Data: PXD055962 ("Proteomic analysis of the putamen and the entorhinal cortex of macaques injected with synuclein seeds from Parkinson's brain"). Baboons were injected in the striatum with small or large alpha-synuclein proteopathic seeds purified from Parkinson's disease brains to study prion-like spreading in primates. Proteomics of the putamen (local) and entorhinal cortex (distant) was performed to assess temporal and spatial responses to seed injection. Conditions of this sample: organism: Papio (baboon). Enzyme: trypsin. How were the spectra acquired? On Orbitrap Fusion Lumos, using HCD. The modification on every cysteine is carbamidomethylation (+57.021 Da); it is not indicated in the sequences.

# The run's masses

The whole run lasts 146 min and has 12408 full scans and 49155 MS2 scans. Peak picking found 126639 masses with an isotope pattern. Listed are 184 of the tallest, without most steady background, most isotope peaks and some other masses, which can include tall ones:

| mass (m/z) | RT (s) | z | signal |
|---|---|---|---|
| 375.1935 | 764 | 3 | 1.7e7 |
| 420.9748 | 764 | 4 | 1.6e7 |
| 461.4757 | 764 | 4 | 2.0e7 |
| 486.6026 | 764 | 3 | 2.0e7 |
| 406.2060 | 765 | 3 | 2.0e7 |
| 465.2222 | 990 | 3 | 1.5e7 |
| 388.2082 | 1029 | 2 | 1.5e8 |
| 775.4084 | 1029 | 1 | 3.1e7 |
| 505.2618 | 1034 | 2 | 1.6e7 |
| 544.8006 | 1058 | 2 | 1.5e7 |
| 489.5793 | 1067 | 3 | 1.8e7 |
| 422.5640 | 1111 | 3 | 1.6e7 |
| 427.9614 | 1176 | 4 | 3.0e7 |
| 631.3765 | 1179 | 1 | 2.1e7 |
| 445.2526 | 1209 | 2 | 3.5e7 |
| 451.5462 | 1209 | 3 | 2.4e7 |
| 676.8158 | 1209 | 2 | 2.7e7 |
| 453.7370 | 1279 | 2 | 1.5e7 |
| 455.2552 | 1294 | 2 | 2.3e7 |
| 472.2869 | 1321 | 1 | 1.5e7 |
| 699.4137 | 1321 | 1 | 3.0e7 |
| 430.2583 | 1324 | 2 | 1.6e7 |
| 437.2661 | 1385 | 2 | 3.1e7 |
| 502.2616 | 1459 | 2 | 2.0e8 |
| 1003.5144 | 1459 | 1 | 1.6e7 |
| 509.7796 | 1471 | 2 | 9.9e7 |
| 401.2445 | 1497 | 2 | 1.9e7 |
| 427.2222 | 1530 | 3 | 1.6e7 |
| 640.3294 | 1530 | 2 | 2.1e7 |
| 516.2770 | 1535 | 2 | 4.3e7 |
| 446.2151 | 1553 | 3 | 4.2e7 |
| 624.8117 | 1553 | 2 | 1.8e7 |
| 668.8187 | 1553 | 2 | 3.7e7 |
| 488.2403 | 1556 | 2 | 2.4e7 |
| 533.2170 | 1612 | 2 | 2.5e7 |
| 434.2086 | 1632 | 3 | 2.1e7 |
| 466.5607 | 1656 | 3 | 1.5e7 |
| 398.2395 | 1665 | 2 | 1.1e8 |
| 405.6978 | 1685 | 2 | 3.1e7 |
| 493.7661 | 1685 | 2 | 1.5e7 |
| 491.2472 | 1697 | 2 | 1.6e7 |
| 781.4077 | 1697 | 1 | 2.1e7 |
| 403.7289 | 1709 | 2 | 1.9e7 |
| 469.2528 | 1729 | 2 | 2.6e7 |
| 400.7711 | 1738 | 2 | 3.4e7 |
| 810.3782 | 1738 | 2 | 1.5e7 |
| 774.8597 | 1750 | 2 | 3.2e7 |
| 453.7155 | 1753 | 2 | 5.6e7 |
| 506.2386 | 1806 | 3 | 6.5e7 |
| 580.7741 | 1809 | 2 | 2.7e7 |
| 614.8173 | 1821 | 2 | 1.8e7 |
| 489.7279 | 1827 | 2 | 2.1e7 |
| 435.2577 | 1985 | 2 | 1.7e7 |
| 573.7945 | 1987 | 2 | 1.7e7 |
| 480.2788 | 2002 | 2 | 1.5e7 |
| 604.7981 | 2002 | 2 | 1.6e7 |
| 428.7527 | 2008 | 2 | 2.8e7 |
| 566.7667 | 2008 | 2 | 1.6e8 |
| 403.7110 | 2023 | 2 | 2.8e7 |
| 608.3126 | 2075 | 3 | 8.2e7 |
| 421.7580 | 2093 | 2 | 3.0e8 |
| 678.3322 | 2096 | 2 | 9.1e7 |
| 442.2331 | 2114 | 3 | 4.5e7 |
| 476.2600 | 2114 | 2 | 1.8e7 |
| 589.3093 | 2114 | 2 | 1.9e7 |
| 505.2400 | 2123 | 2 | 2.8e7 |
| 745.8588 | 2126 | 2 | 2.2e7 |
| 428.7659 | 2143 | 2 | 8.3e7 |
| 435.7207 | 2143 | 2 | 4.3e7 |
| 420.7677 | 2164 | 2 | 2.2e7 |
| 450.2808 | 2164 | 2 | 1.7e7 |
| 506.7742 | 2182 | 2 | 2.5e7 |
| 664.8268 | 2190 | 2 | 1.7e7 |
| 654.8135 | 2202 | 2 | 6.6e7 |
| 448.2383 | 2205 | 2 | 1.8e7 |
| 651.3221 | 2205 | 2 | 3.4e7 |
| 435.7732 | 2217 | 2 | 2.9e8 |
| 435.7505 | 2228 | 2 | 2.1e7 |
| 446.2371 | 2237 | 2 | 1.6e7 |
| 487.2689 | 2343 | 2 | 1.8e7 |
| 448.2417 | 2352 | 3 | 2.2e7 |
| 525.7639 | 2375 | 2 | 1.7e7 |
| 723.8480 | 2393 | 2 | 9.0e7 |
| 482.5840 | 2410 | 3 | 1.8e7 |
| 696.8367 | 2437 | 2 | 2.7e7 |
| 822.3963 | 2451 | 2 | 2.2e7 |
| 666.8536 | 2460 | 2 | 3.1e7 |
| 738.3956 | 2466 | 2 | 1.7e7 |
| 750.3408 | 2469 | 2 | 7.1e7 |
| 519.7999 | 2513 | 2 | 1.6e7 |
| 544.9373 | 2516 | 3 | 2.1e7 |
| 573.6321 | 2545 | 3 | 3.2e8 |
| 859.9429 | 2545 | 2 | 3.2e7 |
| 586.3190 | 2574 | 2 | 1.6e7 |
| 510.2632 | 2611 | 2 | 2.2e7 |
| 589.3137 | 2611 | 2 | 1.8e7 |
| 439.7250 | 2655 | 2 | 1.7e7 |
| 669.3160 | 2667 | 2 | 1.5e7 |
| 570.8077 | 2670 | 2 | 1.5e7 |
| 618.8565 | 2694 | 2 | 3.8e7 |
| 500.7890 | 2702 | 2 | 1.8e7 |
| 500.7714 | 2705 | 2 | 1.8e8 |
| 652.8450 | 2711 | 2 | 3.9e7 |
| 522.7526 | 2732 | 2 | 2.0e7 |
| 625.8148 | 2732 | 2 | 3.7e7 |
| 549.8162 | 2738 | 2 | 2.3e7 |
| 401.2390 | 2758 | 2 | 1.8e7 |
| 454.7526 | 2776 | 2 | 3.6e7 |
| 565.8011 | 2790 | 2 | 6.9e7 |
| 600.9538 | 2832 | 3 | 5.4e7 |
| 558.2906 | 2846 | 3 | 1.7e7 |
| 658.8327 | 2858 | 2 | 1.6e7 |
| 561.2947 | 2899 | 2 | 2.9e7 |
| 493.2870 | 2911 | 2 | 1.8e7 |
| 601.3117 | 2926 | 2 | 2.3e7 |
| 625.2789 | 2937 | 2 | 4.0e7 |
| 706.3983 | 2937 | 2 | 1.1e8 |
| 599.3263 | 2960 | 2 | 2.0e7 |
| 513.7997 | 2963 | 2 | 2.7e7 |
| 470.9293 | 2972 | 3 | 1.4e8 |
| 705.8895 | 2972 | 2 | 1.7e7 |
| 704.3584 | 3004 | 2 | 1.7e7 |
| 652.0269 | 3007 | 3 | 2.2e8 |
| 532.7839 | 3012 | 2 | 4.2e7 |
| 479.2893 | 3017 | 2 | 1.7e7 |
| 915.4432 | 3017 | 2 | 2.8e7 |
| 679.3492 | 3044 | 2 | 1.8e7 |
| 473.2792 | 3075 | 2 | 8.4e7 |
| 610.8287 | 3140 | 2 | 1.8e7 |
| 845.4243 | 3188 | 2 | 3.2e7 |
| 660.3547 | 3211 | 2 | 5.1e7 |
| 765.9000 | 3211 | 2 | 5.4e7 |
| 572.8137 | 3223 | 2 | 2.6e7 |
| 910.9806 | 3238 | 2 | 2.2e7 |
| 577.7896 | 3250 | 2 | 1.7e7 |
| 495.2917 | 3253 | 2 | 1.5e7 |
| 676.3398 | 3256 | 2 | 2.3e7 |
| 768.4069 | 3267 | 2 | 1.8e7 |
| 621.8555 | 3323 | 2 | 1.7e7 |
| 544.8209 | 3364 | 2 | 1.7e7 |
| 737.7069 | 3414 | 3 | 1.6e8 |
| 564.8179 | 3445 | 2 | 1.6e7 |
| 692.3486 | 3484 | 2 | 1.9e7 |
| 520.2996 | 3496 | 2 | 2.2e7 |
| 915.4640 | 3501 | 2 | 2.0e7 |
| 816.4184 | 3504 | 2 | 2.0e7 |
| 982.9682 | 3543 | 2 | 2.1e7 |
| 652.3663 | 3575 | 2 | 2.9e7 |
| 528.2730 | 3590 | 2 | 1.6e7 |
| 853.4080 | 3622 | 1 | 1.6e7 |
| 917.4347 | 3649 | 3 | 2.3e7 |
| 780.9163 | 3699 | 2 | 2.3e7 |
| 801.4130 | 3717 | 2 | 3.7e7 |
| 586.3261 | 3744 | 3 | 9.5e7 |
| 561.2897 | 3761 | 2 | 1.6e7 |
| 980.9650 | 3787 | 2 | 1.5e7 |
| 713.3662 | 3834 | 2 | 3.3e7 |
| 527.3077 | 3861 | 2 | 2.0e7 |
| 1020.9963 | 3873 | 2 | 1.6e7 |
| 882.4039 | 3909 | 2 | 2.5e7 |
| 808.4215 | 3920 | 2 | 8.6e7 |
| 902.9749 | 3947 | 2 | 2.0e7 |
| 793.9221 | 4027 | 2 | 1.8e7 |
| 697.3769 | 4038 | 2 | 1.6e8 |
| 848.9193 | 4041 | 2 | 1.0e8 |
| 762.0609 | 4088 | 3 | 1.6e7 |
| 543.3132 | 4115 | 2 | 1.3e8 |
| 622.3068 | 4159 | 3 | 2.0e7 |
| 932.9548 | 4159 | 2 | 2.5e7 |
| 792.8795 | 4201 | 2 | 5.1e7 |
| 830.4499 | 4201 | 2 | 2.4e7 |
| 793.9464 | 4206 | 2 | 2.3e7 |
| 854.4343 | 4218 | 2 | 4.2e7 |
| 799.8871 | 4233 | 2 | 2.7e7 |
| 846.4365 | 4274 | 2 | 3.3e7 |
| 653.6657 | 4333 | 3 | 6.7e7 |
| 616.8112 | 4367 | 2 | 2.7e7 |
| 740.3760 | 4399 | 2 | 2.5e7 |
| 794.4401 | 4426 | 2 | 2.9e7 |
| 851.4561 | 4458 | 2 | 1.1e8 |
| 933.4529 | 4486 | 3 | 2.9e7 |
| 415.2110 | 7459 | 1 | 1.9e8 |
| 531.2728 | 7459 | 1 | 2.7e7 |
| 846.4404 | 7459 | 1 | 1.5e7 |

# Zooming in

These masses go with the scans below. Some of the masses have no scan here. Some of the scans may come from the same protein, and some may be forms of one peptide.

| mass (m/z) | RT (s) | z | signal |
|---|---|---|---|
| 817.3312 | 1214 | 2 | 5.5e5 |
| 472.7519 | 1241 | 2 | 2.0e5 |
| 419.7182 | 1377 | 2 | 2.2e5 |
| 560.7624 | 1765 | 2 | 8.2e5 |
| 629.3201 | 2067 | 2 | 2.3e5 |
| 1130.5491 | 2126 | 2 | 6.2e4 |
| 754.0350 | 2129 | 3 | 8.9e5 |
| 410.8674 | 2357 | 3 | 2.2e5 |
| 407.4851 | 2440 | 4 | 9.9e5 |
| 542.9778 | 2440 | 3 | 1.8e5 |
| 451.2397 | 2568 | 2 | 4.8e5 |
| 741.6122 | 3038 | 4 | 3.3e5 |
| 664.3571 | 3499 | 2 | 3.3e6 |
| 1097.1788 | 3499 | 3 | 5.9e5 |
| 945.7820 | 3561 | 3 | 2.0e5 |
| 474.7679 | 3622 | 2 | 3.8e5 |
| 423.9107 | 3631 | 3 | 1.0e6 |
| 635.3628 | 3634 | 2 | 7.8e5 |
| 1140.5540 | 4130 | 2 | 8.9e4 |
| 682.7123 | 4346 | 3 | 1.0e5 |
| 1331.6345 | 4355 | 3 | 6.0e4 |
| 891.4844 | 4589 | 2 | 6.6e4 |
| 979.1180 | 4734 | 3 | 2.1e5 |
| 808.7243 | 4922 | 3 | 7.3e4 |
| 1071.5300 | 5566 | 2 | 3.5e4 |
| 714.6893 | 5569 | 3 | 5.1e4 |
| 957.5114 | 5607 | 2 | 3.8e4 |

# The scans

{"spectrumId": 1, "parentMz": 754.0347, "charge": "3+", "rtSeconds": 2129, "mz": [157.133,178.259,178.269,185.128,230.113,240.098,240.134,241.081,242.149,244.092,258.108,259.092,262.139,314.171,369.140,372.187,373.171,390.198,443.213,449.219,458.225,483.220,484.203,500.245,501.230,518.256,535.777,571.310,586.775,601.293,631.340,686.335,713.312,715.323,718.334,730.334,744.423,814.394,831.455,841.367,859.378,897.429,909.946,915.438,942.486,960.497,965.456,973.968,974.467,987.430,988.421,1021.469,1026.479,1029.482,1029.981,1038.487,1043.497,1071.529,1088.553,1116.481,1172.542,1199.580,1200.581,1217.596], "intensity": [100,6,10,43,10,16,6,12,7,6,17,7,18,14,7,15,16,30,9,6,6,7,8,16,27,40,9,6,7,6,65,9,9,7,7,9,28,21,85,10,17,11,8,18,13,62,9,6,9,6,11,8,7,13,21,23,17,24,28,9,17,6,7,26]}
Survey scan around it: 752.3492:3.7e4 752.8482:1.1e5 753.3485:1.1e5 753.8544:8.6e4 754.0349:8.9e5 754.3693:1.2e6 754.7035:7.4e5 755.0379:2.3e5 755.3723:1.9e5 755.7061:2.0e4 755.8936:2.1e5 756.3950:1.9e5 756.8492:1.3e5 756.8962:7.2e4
Match: ALEEKDQTQEQESLLQQDK (near certain, 99%)
What each peak is: a2 157.133 | b2 185.128 | internal QT 230.113 | internal QE-H2O 240.098 | internal EE-H2O 241.081 | internal LQ 242.149 | internal DQ 244.092 | internal QE 258.108 | internal EE 259.092 | y2 262.139 | b3 314.171 | y3-H2O 372.187 | y3-NH3 373.171 | y3 390.198 | b4 443.213 | b8-H2O++ 449.219 | b8++ 458.225 | y4-H2O 500.245 | y4-NH3 501.230 | y4 518.256 | y9-H2O++ 535.777 | b5 571.310 | b10++ 586.775 | y5 631.340 | b6 686.335 | b12++ 715.323 | y6 744.423 | b7 814.394 | y7 831.455 | b8-H2O 897.429 | b8 915.438 | y8-H2O 942.486 | y8 960.497 | y16-NH3++ 965.456 | y16++ 973.968 | y16++ M+1 974.467 | b9-NH3 1026.479 | y17-H2O++ 1029.482 | y17-NH3++ 1029.981 | y17++ 1038.487 | b9 1043.497 | y9-NH3 1071.529 | y9 1088.553 | b10 1172.542 | y10-H2O 1199.580 | y10-NH3 1200.581 | y10 1217.596

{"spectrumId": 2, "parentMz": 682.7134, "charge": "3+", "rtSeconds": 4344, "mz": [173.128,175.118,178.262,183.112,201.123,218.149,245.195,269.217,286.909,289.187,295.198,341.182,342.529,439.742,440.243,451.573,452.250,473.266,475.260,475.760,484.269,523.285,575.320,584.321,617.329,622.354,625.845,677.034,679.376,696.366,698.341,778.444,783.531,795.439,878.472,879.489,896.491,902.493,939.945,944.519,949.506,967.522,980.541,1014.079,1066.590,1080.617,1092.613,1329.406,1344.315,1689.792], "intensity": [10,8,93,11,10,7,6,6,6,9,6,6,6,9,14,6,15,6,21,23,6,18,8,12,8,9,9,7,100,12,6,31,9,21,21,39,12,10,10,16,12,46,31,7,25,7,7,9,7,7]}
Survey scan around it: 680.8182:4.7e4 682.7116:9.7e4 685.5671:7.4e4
Match: KGFSYLVTAVTTVGVAYAAK (near certain, 99%)
What each peak is: y2-NH3 201.123 | y2 218.149 | y3 289.187 | b8-H2O++ 439.742 | y9++ 440.243 | y4 452.250 | b9-H2O++ 475.260 | b9-H2O++ M+1 475.760 | b9++ 484.269 | y5 523.285 | b11-H2O++ 575.320 | b11++ 584.321 | y6 622.354 | b12-H2O++ 625.845 | parent-NH3+++ 677.034 | y7 679.376 | b6 696.366 | y8 778.444 | b7 795.439 | b8-H2O 878.472 | y9 879.489 | b8 896.491 | b9-H2O 949.506 | b9 967.522 | y10 980.541 | b10 1066.590

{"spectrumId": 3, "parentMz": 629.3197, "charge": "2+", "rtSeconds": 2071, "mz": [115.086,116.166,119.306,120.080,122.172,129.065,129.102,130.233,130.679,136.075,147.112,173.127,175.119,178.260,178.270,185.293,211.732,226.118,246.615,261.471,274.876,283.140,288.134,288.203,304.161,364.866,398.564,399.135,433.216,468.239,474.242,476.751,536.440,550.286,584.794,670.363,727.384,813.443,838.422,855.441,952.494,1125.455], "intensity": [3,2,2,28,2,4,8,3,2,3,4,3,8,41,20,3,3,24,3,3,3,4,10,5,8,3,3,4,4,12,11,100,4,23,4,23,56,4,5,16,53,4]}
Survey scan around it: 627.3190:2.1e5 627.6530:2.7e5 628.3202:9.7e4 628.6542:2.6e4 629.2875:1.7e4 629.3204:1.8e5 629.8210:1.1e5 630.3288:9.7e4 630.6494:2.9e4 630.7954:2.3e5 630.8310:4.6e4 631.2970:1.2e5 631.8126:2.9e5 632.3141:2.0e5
Match: ASFPQGPVGGANR (near certain, 99%)
What each peak is: imm(F) 120.080 | internal GA 129.065 | y1 175.119 | internal PQ 226.118 | internal PQG 283.140 | b3-H2O 288.134 | y10-NH3++ 468.239 | y5 474.242 | y10++ 476.751 | y11++ 550.286 | y12-H2O++ 584.794 | y7 670.363 | y8 727.384 | y9-NH3 838.422 | y9 855.441 | y10 952.494

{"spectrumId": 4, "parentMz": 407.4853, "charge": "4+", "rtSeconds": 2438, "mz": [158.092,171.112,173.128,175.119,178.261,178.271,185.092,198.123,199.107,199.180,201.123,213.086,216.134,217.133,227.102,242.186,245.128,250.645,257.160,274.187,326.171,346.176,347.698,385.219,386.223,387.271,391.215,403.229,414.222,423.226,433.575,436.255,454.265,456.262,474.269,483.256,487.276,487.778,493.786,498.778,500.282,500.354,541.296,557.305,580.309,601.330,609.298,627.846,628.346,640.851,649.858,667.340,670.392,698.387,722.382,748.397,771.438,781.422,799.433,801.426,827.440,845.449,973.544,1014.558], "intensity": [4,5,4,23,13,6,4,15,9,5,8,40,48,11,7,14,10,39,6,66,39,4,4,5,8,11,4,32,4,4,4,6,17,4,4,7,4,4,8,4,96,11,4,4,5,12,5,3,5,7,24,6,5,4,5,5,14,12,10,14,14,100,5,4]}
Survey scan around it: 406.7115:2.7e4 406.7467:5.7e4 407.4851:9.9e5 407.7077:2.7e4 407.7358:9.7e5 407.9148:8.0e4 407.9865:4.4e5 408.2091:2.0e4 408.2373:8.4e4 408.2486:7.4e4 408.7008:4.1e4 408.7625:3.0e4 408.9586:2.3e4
Match: ISKPDLKPFTPEVR (near certain, 99%)
What each peak is: y1-NH3 158.092 | internal TP-CO 171.112 | a2 173.128 | y1 175.119 | internal PD-CO 185.092 | internal SK-H2O 198.123 | internal TP 199.107 | b2 201.123 | internal PD 213.086 | internal SK 216.134 | internal PF-CO 217.133 | internal PE 227.102 | internal LK 242.186 | internal PF 245.128 | y4++ 250.645 | y2-NH3 257.160 | y2 274.187 | internal PDL 326.171 | internal PFT 346.176 | y3-H2O 385.219 | y3 403.229 | y7-H2O++ 414.222 | y7++ 423.226 | y11+++ 433.575 | internal KPDL 454.265 | internal KPFT 474.269 | y4-NH3 483.256 | y8++ 487.276 | y8++ M+1 487.778 | y4 500.282 | b5 541.296 | y5 601.330 | y11-H2O++ 640.851 | y11++ 649.858 | internal PDLKPF 698.387 | y6 748.397 | y7-H2O 827.440 | y7 845.449 | y8 973.544
Looks chimeric with: HKDIDILIVR/3 at m/z 407.91, with y3 387.271 | y4 500.354 | b5 609.298 | b6 722.382

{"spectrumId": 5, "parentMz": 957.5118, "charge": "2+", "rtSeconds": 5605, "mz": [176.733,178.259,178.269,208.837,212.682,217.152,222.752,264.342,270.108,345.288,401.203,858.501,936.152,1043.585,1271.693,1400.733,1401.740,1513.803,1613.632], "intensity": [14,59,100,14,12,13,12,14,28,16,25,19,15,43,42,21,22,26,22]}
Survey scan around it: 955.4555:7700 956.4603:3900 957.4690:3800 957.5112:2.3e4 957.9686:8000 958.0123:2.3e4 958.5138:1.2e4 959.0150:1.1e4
Match: EVATLLSPPLHTGHTGQR (toss-up, 60%)
What each peak is: b4 401.203 | y13 1400.733 | y13 M+1 1401.740 | y14 1513.803

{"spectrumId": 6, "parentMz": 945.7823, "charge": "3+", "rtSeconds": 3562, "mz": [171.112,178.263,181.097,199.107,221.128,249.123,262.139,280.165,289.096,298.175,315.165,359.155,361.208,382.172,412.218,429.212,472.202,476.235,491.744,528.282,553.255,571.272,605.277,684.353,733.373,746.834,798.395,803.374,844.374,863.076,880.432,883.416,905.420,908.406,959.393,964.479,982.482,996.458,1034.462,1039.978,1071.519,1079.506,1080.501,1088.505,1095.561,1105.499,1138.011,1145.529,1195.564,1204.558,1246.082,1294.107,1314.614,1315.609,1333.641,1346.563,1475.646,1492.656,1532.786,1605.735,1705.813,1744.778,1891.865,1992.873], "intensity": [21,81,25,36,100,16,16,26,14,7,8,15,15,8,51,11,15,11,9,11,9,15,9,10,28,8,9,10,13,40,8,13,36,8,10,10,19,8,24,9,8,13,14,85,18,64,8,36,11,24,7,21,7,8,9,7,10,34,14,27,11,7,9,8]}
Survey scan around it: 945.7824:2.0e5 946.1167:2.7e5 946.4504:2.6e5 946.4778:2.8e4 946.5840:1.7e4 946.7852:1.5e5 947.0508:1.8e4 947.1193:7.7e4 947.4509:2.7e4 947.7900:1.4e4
Match: TFPTVNPSTGEVICQVAEGDKEDVDK (near certain, 99%)
What each peak is: internal VA 171.112 | internal PT-H2O 181.097 | internal PT 199.107 | a2 221.128 | b2 249.123 | y2 262.139 | internal PTV-H2O 280.165 | internal CQ 289.096 | internal PTV 298.175 | internal TVN 315.165 | y3 361.208 | internal PTVN 412.218 | b4-H2O 429.212 | internal PSTGE 472.202 | y4 476.235 | b5-H2O 528.282 | y10++ 553.255 | internal PSTGEV 571.272 | y5 605.277 | y6 733.373 | y13++ 746.834 | y14++ 803.374 | y24+++ 863.076 | y8 905.420 | y18++ 996.458 | y9 1034.462 | y19++ 1039.978 | y20-H2O++ 1079.506 | y20++ 1088.505 | y10 1105.499 | y21++ 1145.529 | y11 1204.558 | y24++ 1294.107 | y12-H2O 1314.614 | y12-NH3 1315.609 | y13 1492.656 | y14 1605.735

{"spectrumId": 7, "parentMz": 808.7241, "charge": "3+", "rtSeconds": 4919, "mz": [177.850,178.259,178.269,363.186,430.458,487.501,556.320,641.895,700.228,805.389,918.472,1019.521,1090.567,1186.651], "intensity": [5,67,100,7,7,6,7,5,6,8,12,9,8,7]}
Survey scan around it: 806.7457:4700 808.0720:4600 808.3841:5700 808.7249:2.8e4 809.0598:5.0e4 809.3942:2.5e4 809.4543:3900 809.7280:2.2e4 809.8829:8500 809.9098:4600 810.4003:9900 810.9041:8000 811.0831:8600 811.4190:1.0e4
Match: SLQTDSSNTDTALATLEEALSEK (toss-up, 60%)
What each peak is: y3 363.186 | y7 805.389 | y8 918.472 | y9 1019.521 | y10 1090.567

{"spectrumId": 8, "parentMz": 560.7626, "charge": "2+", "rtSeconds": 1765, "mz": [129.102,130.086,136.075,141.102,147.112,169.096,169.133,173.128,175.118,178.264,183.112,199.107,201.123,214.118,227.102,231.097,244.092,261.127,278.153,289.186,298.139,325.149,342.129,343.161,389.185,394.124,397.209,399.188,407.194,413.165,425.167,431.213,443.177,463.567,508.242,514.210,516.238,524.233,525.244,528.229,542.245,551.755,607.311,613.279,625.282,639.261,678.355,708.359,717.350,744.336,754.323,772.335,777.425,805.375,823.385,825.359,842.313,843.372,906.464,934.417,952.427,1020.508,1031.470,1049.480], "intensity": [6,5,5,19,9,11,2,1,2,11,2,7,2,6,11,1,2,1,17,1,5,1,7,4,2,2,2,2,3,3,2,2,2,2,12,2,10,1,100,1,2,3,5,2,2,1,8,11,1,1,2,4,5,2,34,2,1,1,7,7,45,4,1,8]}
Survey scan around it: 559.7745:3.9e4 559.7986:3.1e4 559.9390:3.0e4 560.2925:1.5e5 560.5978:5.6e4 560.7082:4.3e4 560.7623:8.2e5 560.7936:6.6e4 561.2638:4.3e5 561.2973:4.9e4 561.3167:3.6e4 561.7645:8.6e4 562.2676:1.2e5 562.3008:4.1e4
Match: APEDTVTEMK (near certain, 99%)
What each peak is: y1-H2O 129.102 | y1-NH3 130.086 | a2 141.102 | y1 147.112 | b2 169.096 | internal TV-CO 173.128 | internal TV-H2O 183.112 | internal PE-CO 199.107 | internal TV 201.123 | internal PE 227.102 | internal TE 231.097 | y2-NH3 261.127 | y2 278.153 | b3 298.139 | internal PED 342.129 | y3-H2O 389.185 | y3 407.194 | b4 413.165 | internal TVTE 431.213 | internal PEDT 443.177 | y4 508.242 | b5 514.210 | y9-H2O++ 516.238 | y9++ 525.244 | internal PEDTV 542.245 | parent-H2O++ 551.755 | y5 607.311 | b6 613.279 | y6 708.359 | y7-H2O 805.375 | y7 823.385 | b8-H2O 825.359 | b8 843.372 | y8-H2O 934.417 | y8 952.427 | y9-H2O 1031.470 | y9 1049.480
Looks chimeric with: VNEVNQFAAK/2 at m/z 560.29, with b2 214.118 | y3 289.186 | b3 343.161 | y6 678.355 | y7 777.425 | y8 906.464 | y9 1020.508

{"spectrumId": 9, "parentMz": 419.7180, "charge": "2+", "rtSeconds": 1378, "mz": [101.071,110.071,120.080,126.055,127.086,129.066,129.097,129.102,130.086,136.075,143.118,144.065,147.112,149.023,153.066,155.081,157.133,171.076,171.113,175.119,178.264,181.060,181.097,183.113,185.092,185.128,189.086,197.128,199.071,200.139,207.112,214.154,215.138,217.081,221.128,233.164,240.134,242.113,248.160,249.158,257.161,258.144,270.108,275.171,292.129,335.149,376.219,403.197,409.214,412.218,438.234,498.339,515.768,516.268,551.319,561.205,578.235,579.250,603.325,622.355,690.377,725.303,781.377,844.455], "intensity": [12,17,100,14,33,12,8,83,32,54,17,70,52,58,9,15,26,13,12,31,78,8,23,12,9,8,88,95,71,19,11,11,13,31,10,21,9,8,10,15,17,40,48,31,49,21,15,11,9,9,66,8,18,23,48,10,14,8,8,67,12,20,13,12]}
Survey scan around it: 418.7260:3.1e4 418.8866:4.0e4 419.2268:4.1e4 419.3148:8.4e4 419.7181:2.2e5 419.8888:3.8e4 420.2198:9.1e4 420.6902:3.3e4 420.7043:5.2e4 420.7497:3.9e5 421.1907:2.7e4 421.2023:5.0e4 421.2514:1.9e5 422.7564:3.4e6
Match: DTAIYQK (near certain, 99%)
What each peak is: imm(Q) 101.071 | y1-H2O 129.102 | y1-NH3 130.086 | imm(Y) 136.075 | y1 147.112 | a2 189.086 | b2-H2O 199.071 | b2 217.081 | y2-H2O 257.161 | y2-NH3 258.144 | b3-H2O 270.108 | y2 275.171 | y3 438.234 | y4 551.319 | y5 622.355

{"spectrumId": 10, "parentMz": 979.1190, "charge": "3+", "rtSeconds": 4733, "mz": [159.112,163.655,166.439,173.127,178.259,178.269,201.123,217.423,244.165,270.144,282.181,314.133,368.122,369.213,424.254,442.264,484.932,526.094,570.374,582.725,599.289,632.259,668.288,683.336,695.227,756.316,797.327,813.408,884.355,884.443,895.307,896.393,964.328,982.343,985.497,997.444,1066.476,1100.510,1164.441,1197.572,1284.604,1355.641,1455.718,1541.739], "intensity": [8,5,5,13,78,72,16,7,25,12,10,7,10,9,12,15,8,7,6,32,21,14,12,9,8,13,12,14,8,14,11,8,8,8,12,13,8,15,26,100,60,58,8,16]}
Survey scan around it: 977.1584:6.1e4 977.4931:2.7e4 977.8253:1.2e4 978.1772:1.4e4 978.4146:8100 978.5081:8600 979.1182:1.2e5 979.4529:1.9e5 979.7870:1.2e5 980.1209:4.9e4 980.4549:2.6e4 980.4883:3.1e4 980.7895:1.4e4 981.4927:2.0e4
Match: SLS[Phospho]PDDAESLSVLSVASPDTANQEPTPK (near certain, 98%)
What each peak is: a2 173.127 | b2 201.123 | y2 244.165 | b3-H3PO4 270.144 | internal PDT 314.133 | b3 368.122 | y4-H2O 424.254 | y4 442.264 | y11++ 599.289 | b7-H3PO4 668.288 | b6 695.227 | b8-H3PO4 797.327 | y7 813.408 | b9-H3PO4 884.355 | y8 884.443 | b8 895.307 | b9-H2O 964.328 | b9 982.343 | y9 985.497 | b10-H3PO4 997.444 | y10 1100.510 | b11-H2O 1164.441 | y11 1197.572 | y12 1284.604 | y13 1355.641 | y15 1541.739

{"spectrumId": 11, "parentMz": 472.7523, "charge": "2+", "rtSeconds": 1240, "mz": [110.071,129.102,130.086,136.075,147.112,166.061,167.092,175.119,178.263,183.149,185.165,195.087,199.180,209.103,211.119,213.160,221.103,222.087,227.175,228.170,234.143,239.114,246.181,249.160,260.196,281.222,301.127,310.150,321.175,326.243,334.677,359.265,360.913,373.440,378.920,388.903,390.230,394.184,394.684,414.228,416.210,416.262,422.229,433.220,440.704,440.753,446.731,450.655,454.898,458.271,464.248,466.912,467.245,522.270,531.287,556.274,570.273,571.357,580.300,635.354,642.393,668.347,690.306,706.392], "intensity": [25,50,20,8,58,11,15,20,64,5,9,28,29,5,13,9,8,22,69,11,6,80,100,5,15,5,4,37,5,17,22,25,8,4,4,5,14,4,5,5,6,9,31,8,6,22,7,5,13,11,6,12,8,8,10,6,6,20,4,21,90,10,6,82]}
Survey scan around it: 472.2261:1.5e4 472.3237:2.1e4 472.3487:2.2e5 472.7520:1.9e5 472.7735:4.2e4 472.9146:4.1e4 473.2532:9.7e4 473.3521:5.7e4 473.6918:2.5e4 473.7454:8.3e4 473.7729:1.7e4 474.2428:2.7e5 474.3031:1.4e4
Match: THAIM[Oxidation]ISR (near certain, 99%)
What each peak is: imm(H) 110.071 | y1 175.119 | a2 211.119 | b2-H2O 221.103 | b2 239.114 | b3 310.150 | y7-CH4SO++ 390.230 | y7++ 422.229 | parent-CH4SO++ 440.753 | y4-CH4SO 458.271 | y4 522.270 | b5 570.273 | y5-CH4SO 571.357 | y5 635.354 | y6-CH4SO 642.393 | y6 706.392

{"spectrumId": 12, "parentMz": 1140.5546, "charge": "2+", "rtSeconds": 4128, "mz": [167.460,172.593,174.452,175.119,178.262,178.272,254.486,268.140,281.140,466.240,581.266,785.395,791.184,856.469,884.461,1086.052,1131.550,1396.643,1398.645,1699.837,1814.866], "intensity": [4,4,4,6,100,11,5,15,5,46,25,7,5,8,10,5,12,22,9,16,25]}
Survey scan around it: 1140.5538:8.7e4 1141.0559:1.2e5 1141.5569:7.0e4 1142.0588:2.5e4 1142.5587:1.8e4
Match: [Gln->pyro-Glu]-QRPYSVAVPAFSQGLDDYGAR (very likely, 90%)
What each peak is: y1 175.119 | b2 268.140 | y4 466.240 | y5 581.266 | b7 785.395 | a8 856.469 | b8 884.461 | parent-H2O++ 1131.550 | y13 1396.643 | b16 1699.837 | b17 1814.866

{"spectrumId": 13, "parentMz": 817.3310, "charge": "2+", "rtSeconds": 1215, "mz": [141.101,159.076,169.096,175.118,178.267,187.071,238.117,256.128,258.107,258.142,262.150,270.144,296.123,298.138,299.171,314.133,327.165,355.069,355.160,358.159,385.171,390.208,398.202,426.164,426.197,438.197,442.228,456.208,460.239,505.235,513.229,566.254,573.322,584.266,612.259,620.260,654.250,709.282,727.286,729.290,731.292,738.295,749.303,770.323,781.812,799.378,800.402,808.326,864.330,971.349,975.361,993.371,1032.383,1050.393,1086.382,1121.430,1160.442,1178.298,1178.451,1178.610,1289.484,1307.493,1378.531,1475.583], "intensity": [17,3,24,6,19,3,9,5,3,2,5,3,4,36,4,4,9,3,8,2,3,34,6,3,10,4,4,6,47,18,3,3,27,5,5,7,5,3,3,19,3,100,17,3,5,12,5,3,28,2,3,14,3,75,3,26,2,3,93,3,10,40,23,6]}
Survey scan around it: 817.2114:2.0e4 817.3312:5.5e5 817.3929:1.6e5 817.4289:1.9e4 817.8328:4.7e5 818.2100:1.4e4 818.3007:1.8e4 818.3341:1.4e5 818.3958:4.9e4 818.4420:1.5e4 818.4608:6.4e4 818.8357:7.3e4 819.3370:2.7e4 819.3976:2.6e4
Match: ASPAEGAGEDEDDGASR (near certain, 99%)
What each peak is: internal PA-CO 141.101 | b2 159.076 | internal PA 169.096 | y1 175.118 | internal EG 187.071 | b3-H2O 238.117 | b3 256.128 | internal AEG 258.107 | y2 262.150 | internal PAE 298.138 | a4 299.171 | b4 327.165 | internal PAEG 355.160 | internal SPAE 385.171 | y4 390.208 | internal PAEGA 426.197 | b5-H2O 438.197 | b5 456.208 | y5 505.235 | b6 513.229 | b7-H2O 566.254 | b7 584.266 | y6 620.260 | y13++ 654.250 | y15-H2O++ 729.290 | y7-H2O 731.292 | y15++ 738.295 | y7 749.303 | b9 770.323 | y16++ 781.812 | parent-H2O++ 808.326 | y8 864.330 | y9-H2O 975.361 | y9 993.371 | y10-H2O 1032.383 | y10 1050.393 | y11 1121.430 | y12-H2O 1160.442 | y12 1178.451 | y13-H2O 1289.484 | y13 1307.493 | y14 1378.531 | y15 1475.583

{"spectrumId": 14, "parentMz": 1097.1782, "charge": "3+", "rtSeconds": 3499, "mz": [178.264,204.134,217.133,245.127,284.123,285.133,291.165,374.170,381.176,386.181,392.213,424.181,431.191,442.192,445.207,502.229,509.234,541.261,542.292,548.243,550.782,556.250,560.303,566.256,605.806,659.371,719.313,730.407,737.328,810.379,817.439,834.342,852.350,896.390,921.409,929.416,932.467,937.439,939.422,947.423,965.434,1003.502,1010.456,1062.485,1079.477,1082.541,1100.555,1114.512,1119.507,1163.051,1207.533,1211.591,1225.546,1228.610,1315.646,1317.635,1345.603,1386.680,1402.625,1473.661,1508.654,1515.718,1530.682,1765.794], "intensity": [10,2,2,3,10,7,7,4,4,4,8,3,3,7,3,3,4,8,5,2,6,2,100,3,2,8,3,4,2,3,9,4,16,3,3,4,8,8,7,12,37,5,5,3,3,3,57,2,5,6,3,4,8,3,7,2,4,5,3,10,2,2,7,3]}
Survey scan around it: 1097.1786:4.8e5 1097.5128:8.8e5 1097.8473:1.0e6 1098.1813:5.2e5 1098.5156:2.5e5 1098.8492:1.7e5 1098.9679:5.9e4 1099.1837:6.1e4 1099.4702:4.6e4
Match: FHTSTYDLPGPEGAGPFEASQPADSAVPATSGK (near certain, 99%)
What each peak is: y2 204.134 | internal PF-CO 217.133 | internal PF 245.127 | internal GPE 284.123 | b2 285.133 | y3 291.165 | internal PFE 374.170 | internal PGPE 381.176 | b3 386.181 | y4 392.213 | internal GPFE 431.191 | internal PADSA 442.192 | internal PFEA 445.207 | internal PGPEGA 509.234 | internal PADSAV 541.261 | y6-H2O 542.292 | y12++ 550.782 | b5-H2O 556.250 | y6 560.303 | y13-H2O++ 605.806 | y7 659.371 | b6-H2O 719.313 | y8 730.407 | b6 737.328 | y9 817.439 | b7-H2O 834.342 | b7 852.350 | y10 932.467 | a8 937.439 | b8-H2O 947.423 | b8 965.434 | y11 1003.502 | b9 1062.485 | y12-H2O 1082.541 | y12 1100.555 | b10 1119.507 | y25++ 1163.051 | y13-NH3 1211.591 | y13 1228.610 | y14 1315.646 | b12 1345.603 | y15 1386.680 | b13 1402.625 | b14 1473.661 | y16 1515.718 | b15 1530.682

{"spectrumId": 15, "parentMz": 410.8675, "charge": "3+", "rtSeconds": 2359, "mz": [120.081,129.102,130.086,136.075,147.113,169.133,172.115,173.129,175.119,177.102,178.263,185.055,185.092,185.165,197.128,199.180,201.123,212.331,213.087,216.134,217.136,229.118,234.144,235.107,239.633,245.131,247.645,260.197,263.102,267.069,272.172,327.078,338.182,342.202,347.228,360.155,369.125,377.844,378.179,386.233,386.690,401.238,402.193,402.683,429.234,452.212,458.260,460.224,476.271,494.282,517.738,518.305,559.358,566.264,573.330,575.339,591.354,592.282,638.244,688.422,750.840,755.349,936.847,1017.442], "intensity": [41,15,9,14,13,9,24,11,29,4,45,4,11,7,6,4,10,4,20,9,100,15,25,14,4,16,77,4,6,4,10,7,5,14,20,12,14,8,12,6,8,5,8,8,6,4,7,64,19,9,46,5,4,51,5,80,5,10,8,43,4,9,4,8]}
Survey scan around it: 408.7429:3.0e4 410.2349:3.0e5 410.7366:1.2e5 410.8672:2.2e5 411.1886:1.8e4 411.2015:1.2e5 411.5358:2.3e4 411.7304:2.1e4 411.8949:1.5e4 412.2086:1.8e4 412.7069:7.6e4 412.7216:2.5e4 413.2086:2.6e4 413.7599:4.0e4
Match: VPDFYDYRR (near certain, 99%)
What each peak is: imm(F) 120.081 | imm(Y) 136.075 | a2 169.133 | y1 175.119 | b2 197.128 | y3++ 247.645 | internal PDF 360.155 | y8+++ 377.844 | y5-NH3++ 378.179 | y5++ 386.690 | y6++ 460.224 | y3-H2O 476.271 | y3 494.282 | y7++ 517.738 | y8++ 566.264 | y4-NH3 592.282 | internal PDFYD 638.244 | y5-NH3 755.349 | y7-NH3 1017.442

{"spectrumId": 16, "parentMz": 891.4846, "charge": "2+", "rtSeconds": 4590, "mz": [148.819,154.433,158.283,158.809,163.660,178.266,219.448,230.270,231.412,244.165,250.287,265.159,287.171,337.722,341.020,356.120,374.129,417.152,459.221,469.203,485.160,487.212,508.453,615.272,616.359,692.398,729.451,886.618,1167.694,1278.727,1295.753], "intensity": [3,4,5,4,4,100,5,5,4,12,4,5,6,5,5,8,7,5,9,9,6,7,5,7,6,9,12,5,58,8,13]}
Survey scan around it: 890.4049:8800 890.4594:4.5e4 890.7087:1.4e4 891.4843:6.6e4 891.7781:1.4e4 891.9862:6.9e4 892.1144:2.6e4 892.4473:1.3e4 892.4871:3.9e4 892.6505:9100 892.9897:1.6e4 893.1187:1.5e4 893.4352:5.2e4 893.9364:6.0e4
Match: GN[Deamidated]SGGIQPDLLISLTAPK (very likely, 85%)
What each peak is: y2 244.165 | b5-H2O 356.120 | b5 374.129 | a6 459.221 | b6-H2O 469.203 | b6 487.212 | b7 615.272 | y6 616.359 | y7 729.451 | y11 1167.694 | y12-NH3 1278.727 | y12 1295.753

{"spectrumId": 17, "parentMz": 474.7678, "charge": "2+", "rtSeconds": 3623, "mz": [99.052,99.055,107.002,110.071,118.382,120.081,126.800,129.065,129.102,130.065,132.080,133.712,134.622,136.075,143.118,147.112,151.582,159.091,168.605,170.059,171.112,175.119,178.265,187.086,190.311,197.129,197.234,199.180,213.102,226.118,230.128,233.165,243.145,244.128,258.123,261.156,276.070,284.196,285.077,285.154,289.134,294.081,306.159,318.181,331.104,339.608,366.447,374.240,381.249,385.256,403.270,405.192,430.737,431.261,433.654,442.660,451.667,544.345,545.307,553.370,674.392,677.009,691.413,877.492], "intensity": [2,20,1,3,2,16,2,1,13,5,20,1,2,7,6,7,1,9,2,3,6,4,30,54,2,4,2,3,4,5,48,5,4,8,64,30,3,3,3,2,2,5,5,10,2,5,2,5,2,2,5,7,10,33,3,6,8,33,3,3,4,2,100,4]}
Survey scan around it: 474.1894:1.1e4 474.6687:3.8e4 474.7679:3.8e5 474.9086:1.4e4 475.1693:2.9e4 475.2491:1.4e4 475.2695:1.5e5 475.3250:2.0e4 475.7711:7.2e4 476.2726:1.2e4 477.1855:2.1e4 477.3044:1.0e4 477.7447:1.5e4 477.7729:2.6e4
Match: AWFLGLNK (near certain, 99%)
What each peak is: imm(F) 120.081 | y1-H2O 129.102 | internal LG-CO 143.118 | y1 147.112 | imm(W) 159.091 | internal LG 171.112 | a2 230.128 | y2-H2O 243.145 | y2-NH3 244.128 | b2 258.123 | y2 261.156 | internal LGL 284.196 | internal GLN 285.154 | internal FLG 318.181 | y3 374.240 | b3 405.192 | y7-NH3++ 430.737 | y4 431.261 | y5 544.345 | y6-NH3 674.392 | y6 691.413 | y7 877.492

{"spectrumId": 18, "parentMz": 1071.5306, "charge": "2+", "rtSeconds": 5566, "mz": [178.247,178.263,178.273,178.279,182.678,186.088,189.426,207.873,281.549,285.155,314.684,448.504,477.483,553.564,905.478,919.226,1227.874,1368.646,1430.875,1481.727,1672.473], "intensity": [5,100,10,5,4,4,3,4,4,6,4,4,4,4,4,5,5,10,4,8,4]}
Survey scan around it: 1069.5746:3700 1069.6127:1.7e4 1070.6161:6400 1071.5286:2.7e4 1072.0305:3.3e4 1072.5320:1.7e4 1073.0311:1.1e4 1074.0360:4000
Match: NAVTQFISSMSASADVLAMAK (very likely, 90%)
What each peak is: b2 186.088 | b3 285.155 | y9 905.478 | y14 1368.646 | y15 1481.727

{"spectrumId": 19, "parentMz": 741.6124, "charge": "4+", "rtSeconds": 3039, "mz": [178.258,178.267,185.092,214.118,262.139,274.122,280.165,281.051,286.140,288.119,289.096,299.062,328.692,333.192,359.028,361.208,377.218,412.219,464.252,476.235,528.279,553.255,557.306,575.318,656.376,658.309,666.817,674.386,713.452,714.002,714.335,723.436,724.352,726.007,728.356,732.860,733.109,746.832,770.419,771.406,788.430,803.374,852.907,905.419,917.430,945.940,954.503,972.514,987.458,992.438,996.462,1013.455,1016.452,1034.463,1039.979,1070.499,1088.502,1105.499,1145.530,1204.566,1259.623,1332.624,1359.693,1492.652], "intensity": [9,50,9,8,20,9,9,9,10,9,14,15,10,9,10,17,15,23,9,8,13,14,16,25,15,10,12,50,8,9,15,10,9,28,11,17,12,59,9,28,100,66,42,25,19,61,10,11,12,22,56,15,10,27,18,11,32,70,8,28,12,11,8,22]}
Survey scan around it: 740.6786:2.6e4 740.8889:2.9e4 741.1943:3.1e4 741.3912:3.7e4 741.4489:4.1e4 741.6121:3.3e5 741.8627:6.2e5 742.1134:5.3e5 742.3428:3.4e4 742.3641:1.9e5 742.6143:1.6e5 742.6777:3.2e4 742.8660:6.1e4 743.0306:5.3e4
Against scan 6, this peptide measures about 128.10 Da heavier. The peaks in common include that scan's y11, y13, y13++, y14++, y18++, y19++, y20++ and y21++. Shifted by that mass: scan 6's b2 to 377.218 (b3 here).
Match: KTFPTVNPSTGEVICQVAEGDKEDVDK (near certain, 99%)
What each peak is: internal PS 185.092 | internal VN 214.118 | y2 262.139 | internal IC 274.122 | internal PST 286.140 | internal TGE 288.119 | internal CQ 289.096 | b6-H2O++ 328.692 | y3 361.208 | b3 377.218 | internal PTVN 412.219 | y4 476.235 | b10-H2O++ 528.279 | y10++ 553.255 | b5-H2O 557.306 | b5 575.318 | b6-H2O 656.376 | y12-NH3++ 658.309 | y12++ 666.817 | b6 674.386 | y20+++ 726.007 | y13++ 746.832 | b7-H2O 770.419 | b7-NH3 771.406 | b7 788.430 | y14++ 803.374 | y15++ 852.907 | y8 905.419 | y16++ 917.430 | y17++ 945.940 | b9-H2O 954.503 | b9 972.514 | y18-H2O++ 987.458 | y18++ 996.462 | y9-H2O 1016.452 | y9 1034.463 | y19++ 1039.979 | y20++ 1088.502 | y10 1105.499 | y21++ 1145.530 | y11 1204.566 | b12 1259.623 | y12 1332.624 | y13 1492.652

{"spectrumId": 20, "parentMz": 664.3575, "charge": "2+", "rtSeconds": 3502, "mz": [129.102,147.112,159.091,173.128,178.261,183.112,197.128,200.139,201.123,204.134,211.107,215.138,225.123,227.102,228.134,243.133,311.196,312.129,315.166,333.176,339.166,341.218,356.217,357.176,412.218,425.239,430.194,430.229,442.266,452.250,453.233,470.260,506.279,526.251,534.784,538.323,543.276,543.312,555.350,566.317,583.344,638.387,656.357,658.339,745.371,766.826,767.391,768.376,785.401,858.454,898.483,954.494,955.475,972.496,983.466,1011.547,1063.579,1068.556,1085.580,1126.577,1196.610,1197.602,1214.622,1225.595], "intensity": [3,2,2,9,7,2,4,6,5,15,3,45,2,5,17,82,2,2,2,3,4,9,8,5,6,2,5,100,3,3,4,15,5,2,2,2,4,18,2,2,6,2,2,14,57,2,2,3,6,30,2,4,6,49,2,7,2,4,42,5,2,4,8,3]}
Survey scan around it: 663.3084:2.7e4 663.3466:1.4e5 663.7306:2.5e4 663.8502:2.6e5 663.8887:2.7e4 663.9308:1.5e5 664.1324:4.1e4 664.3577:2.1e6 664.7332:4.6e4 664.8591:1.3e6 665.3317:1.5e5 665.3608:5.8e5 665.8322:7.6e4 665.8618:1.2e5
Match: IEINLSDIPEGK (near certain, 99%)
What each peak is: y1-H2O 129.102 | y1 147.112 | internal LS-CO 173.128 | internal LS-H2O 183.112 | internal IN-CO 200.139 | internal LS 201.123 | y2 204.134 | a2 215.138 | b2-H2O 225.123 | internal PE 227.102 | internal IN 228.134 | b2 243.133 | y3-H2O 315.166 | y3 333.176 | internal EIN-H2O 339.166 | internal INL 341.218 | b3 356.217 | internal EIN 357.176 | y4-H2O 412.218 | internal NLSD 430.194 | y4 430.229 | a4 442.266 | b4-H2O 452.250 | b4-NH3 453.233 | b4 470.260 | y10-NH3++ 534.784 | y5 543.312 | a5 555.350 | b5-NH3 566.317 | b5 583.344 | y6 658.339 | y7 745.371 | b7-H2O 767.391 | b7-NH3 768.376 | b7 785.401 | y8 858.454 | b8 898.483 | y9-H2O 954.494 | y9-NH3 955.475 | y9 972.496 | y10-NH3 1068.556 | y10 1085.580 | y11-H2O 1196.610 | y11-NH3 1197.602 | y11 1214.622

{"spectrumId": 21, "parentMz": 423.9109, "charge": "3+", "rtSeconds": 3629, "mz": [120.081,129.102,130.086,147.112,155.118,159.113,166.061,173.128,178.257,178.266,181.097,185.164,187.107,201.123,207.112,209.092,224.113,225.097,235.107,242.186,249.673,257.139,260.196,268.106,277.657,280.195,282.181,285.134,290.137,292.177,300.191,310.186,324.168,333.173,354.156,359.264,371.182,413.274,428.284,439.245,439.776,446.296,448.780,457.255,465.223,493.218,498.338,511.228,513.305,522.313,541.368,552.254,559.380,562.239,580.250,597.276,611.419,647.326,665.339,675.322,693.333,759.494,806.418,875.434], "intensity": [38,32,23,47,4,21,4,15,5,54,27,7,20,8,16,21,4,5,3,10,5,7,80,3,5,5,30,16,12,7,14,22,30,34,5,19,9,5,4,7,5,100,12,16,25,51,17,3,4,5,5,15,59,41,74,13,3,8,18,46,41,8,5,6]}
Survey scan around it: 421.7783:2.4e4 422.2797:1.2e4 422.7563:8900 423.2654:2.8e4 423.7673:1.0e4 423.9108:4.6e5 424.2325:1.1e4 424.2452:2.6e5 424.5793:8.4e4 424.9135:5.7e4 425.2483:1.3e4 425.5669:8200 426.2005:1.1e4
Match: EPFHSILSVLK (near certain, 99%)
What each peak is: imm(F) 120.081 | y1-H2O 129.102 | y1-NH3 130.086 | y1 147.112 | internal SV-CO 159.113 | internal SI-CO 173.128 | internal SV 187.107 | internal SI 201.123 | b2-H2O 209.092 | internal HS 225.097 | y2-H2O 242.186 | internal FH-CO 257.139 | y2 260.196 | y5++ 280.195 | internal LSV-H2O 282.181 | internal FH 285.134 | internal LSV 300.191 | y3 359.264 | internal ILSV 413.274 | y4-H2O 428.284 | y8-H2O++ 439.776 | y4 446.296 | y8++ 448.780 | b4-H2O 493.218 | b4 511.228 | y9-H2O++ 513.305 | y9++ 522.313 | y5-H2O 541.368 | y5 559.380 | b5-H2O 580.250 | b6-H2O 693.333 | y7 759.494 | b7-H2O 806.418

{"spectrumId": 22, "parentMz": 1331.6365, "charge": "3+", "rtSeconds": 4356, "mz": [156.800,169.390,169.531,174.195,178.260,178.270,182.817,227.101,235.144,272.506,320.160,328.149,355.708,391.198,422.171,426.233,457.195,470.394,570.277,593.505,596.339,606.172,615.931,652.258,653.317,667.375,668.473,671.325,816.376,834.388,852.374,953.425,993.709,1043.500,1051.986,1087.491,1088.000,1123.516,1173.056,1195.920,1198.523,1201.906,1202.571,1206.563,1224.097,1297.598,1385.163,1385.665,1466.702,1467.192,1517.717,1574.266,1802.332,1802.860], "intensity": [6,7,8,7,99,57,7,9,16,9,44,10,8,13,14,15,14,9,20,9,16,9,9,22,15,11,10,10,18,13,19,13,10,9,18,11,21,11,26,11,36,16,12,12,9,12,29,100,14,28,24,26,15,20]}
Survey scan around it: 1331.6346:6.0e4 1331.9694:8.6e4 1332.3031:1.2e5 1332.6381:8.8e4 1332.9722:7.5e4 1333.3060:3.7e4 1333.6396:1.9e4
Match: VYGAPETELTYPTNIVAAPLAEEEHVSSATSITECDK (very likely, 90%)
What each peak is: a2 235.144 | b3 320.160 | internal PET 328.149 | b4 391.198 | y3 422.171 | internal PTNI 426.233 | internal PETE 457.195 | internal PETEL 570.277 | internal PTNIVA 596.339 | y5 652.258 | internal PETELT 671.325 | y7 852.374 | y8 953.425 | b10-H2O 1043.500 | y19++ 1051.986 | y20++ 1087.491 | y20++ M+1 1088.000 | y11 1198.523 | b11-H2O 1206.563 | y12 1297.598 | y26++ 1385.163 | y27++ 1466.702 | y27++ M+1 1467.192

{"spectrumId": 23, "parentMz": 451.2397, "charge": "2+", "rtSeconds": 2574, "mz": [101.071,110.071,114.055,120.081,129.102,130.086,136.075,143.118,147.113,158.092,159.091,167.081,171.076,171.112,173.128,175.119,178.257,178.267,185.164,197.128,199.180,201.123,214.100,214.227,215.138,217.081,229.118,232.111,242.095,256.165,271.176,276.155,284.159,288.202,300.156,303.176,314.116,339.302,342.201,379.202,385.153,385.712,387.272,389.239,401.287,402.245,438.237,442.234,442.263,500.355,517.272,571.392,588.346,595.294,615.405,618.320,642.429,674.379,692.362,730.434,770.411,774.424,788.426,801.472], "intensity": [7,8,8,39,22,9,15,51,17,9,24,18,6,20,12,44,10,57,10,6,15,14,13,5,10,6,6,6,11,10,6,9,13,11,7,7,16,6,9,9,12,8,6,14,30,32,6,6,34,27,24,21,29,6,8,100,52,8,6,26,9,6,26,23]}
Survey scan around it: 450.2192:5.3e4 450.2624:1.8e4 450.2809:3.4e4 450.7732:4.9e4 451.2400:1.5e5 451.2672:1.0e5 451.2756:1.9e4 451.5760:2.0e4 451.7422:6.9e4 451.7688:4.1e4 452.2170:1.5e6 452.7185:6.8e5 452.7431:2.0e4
Match: [Acetyl]-AGLTDVQR (near certain, 99%)
What each peak is: imm(Q) 101.071 | b1 114.055 | y1-NH3 158.092 | b2 171.076 | y1 175.119 | a3 256.165 | b3 284.159 | y2 303.176 | y7-H2O++ 385.712 | y3 402.245 | parent-H2O++ 442.234 | y4 517.272 | y5 618.320 | y7-H2O 770.411 | y7 788.426

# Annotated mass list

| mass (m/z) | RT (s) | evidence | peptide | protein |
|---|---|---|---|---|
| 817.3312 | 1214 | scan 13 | ASPAEGAGEDEDDGASR | SLC8A2 |
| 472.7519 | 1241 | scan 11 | THAIM[Oxidation]ISR | Secernin 1 (A0A096MSI2) |
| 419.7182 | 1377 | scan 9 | DTAIYQK | MAP1A |
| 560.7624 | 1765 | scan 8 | APEDTVTEMK | MAP1A |
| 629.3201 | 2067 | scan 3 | ASFPQGPVGGANR | Acyl-protein thioesterase 1 (A0A096MTJ3) |
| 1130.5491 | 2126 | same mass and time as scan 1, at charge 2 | ALEEKDQTQEQESLLQQDK | MAP1A |
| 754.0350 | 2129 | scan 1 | ALEEKDQTQEQESLLQQDK | MAP1A |
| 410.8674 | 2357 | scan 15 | VPDFYDYRR | UQCRFS1 |
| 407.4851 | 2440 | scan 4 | ISKPDLKPFTPEVR | MAP1A |
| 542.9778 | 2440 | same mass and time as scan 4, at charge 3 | ISKPDLKPFTPEVR | MAP1A |
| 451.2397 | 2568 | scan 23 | [Acetyl]-AGLTDVQR | DCTN3 |
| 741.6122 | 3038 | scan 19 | KTFPTVNPSTGEVICQVAEGDKEDVDK | ALDH2 |
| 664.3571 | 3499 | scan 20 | IEINLSDIPEGK | UQCRFS1 |
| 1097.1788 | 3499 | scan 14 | FHTSTYDLPGPEGAGPFEASQPADSAVPATSGK | MAP1A |
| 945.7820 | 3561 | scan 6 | TFPTVNPSTGEVICQVAEGDKEDVDK | ALDH2 |
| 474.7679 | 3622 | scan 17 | AWFLGLNK | FGF12 |
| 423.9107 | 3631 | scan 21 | EPFHSILSVLK | APOA1BP |
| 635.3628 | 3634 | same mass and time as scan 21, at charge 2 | EPFHSILSVLK | APOA1BP |
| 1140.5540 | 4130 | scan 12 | [Gln->pyro-Glu]-QRPYSVAVPAFSQGLDDYGAR | BAIAP2 |
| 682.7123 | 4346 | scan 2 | KGFSYLVTAVTTVGVAYAAK | UQCRFS1 |
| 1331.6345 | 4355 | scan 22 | VYGAPETELTYPTNIVAAPLAEEEHVSSATSITECDK | MAP1A |
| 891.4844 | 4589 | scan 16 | GN[Deamidated]SGGIQPDLLISLTAPK | APOA1BP |
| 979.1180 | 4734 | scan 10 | SLS[Phospho]PDDAESLSVLSVASPDTANQEPTPK | MAP1A |
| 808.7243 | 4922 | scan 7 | SLQTDSSNTDTALATLEEALSEK (uncertain) | ERC2, if the peptide is right |
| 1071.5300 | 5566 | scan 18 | NAVTQFISSMSASADVLAMAK | UQCRFS1 |
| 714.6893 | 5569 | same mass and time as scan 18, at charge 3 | NAVTQFISSMSASADVLAMAK | UQCRFS1 |
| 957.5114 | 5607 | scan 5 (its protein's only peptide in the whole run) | EVATLLSPPLHTGHTGQR (uncertain) | DLL3, if the peptide is right (rests on one peptide) |

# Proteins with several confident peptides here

- Scans 1, 4, 8, 9, 10, 14 and 22: 7 peptides of Microtubule associated protein 1A (MAP1A, A0A096NSP2, Papio anubis). These scans cover residues 459-472, 768-837, 1144-1171, 1385-1391, 1525-1534 and 1586-1604 of its 2818 residues.
- Scans 2, 15, 18 and 20: 4 peptides of Ubiquinol-cytochrome c reductase, Rieske iron-sulfur polypeptide 1 (UQCRFS1, A0A0A0MXF2, Papio anubis). These scans cover residues 134-142 and 160-212 of its 323 residues.
- Scans 6 and 19: 2 peptides of aldehyde dehydrogenase (NAD(+)) (ALDH2, A0A096N8X2, Papio anubis). These scans cover residues 52-78 of its 517 residues.
- Scans 16 and 21: 2 peptides of NAD(P)H-hydrate epimerase (APOA1BP, A0A096MYU1, Papio anubis). These scans cover residues 217-227 and 247-264 of its 307 residues.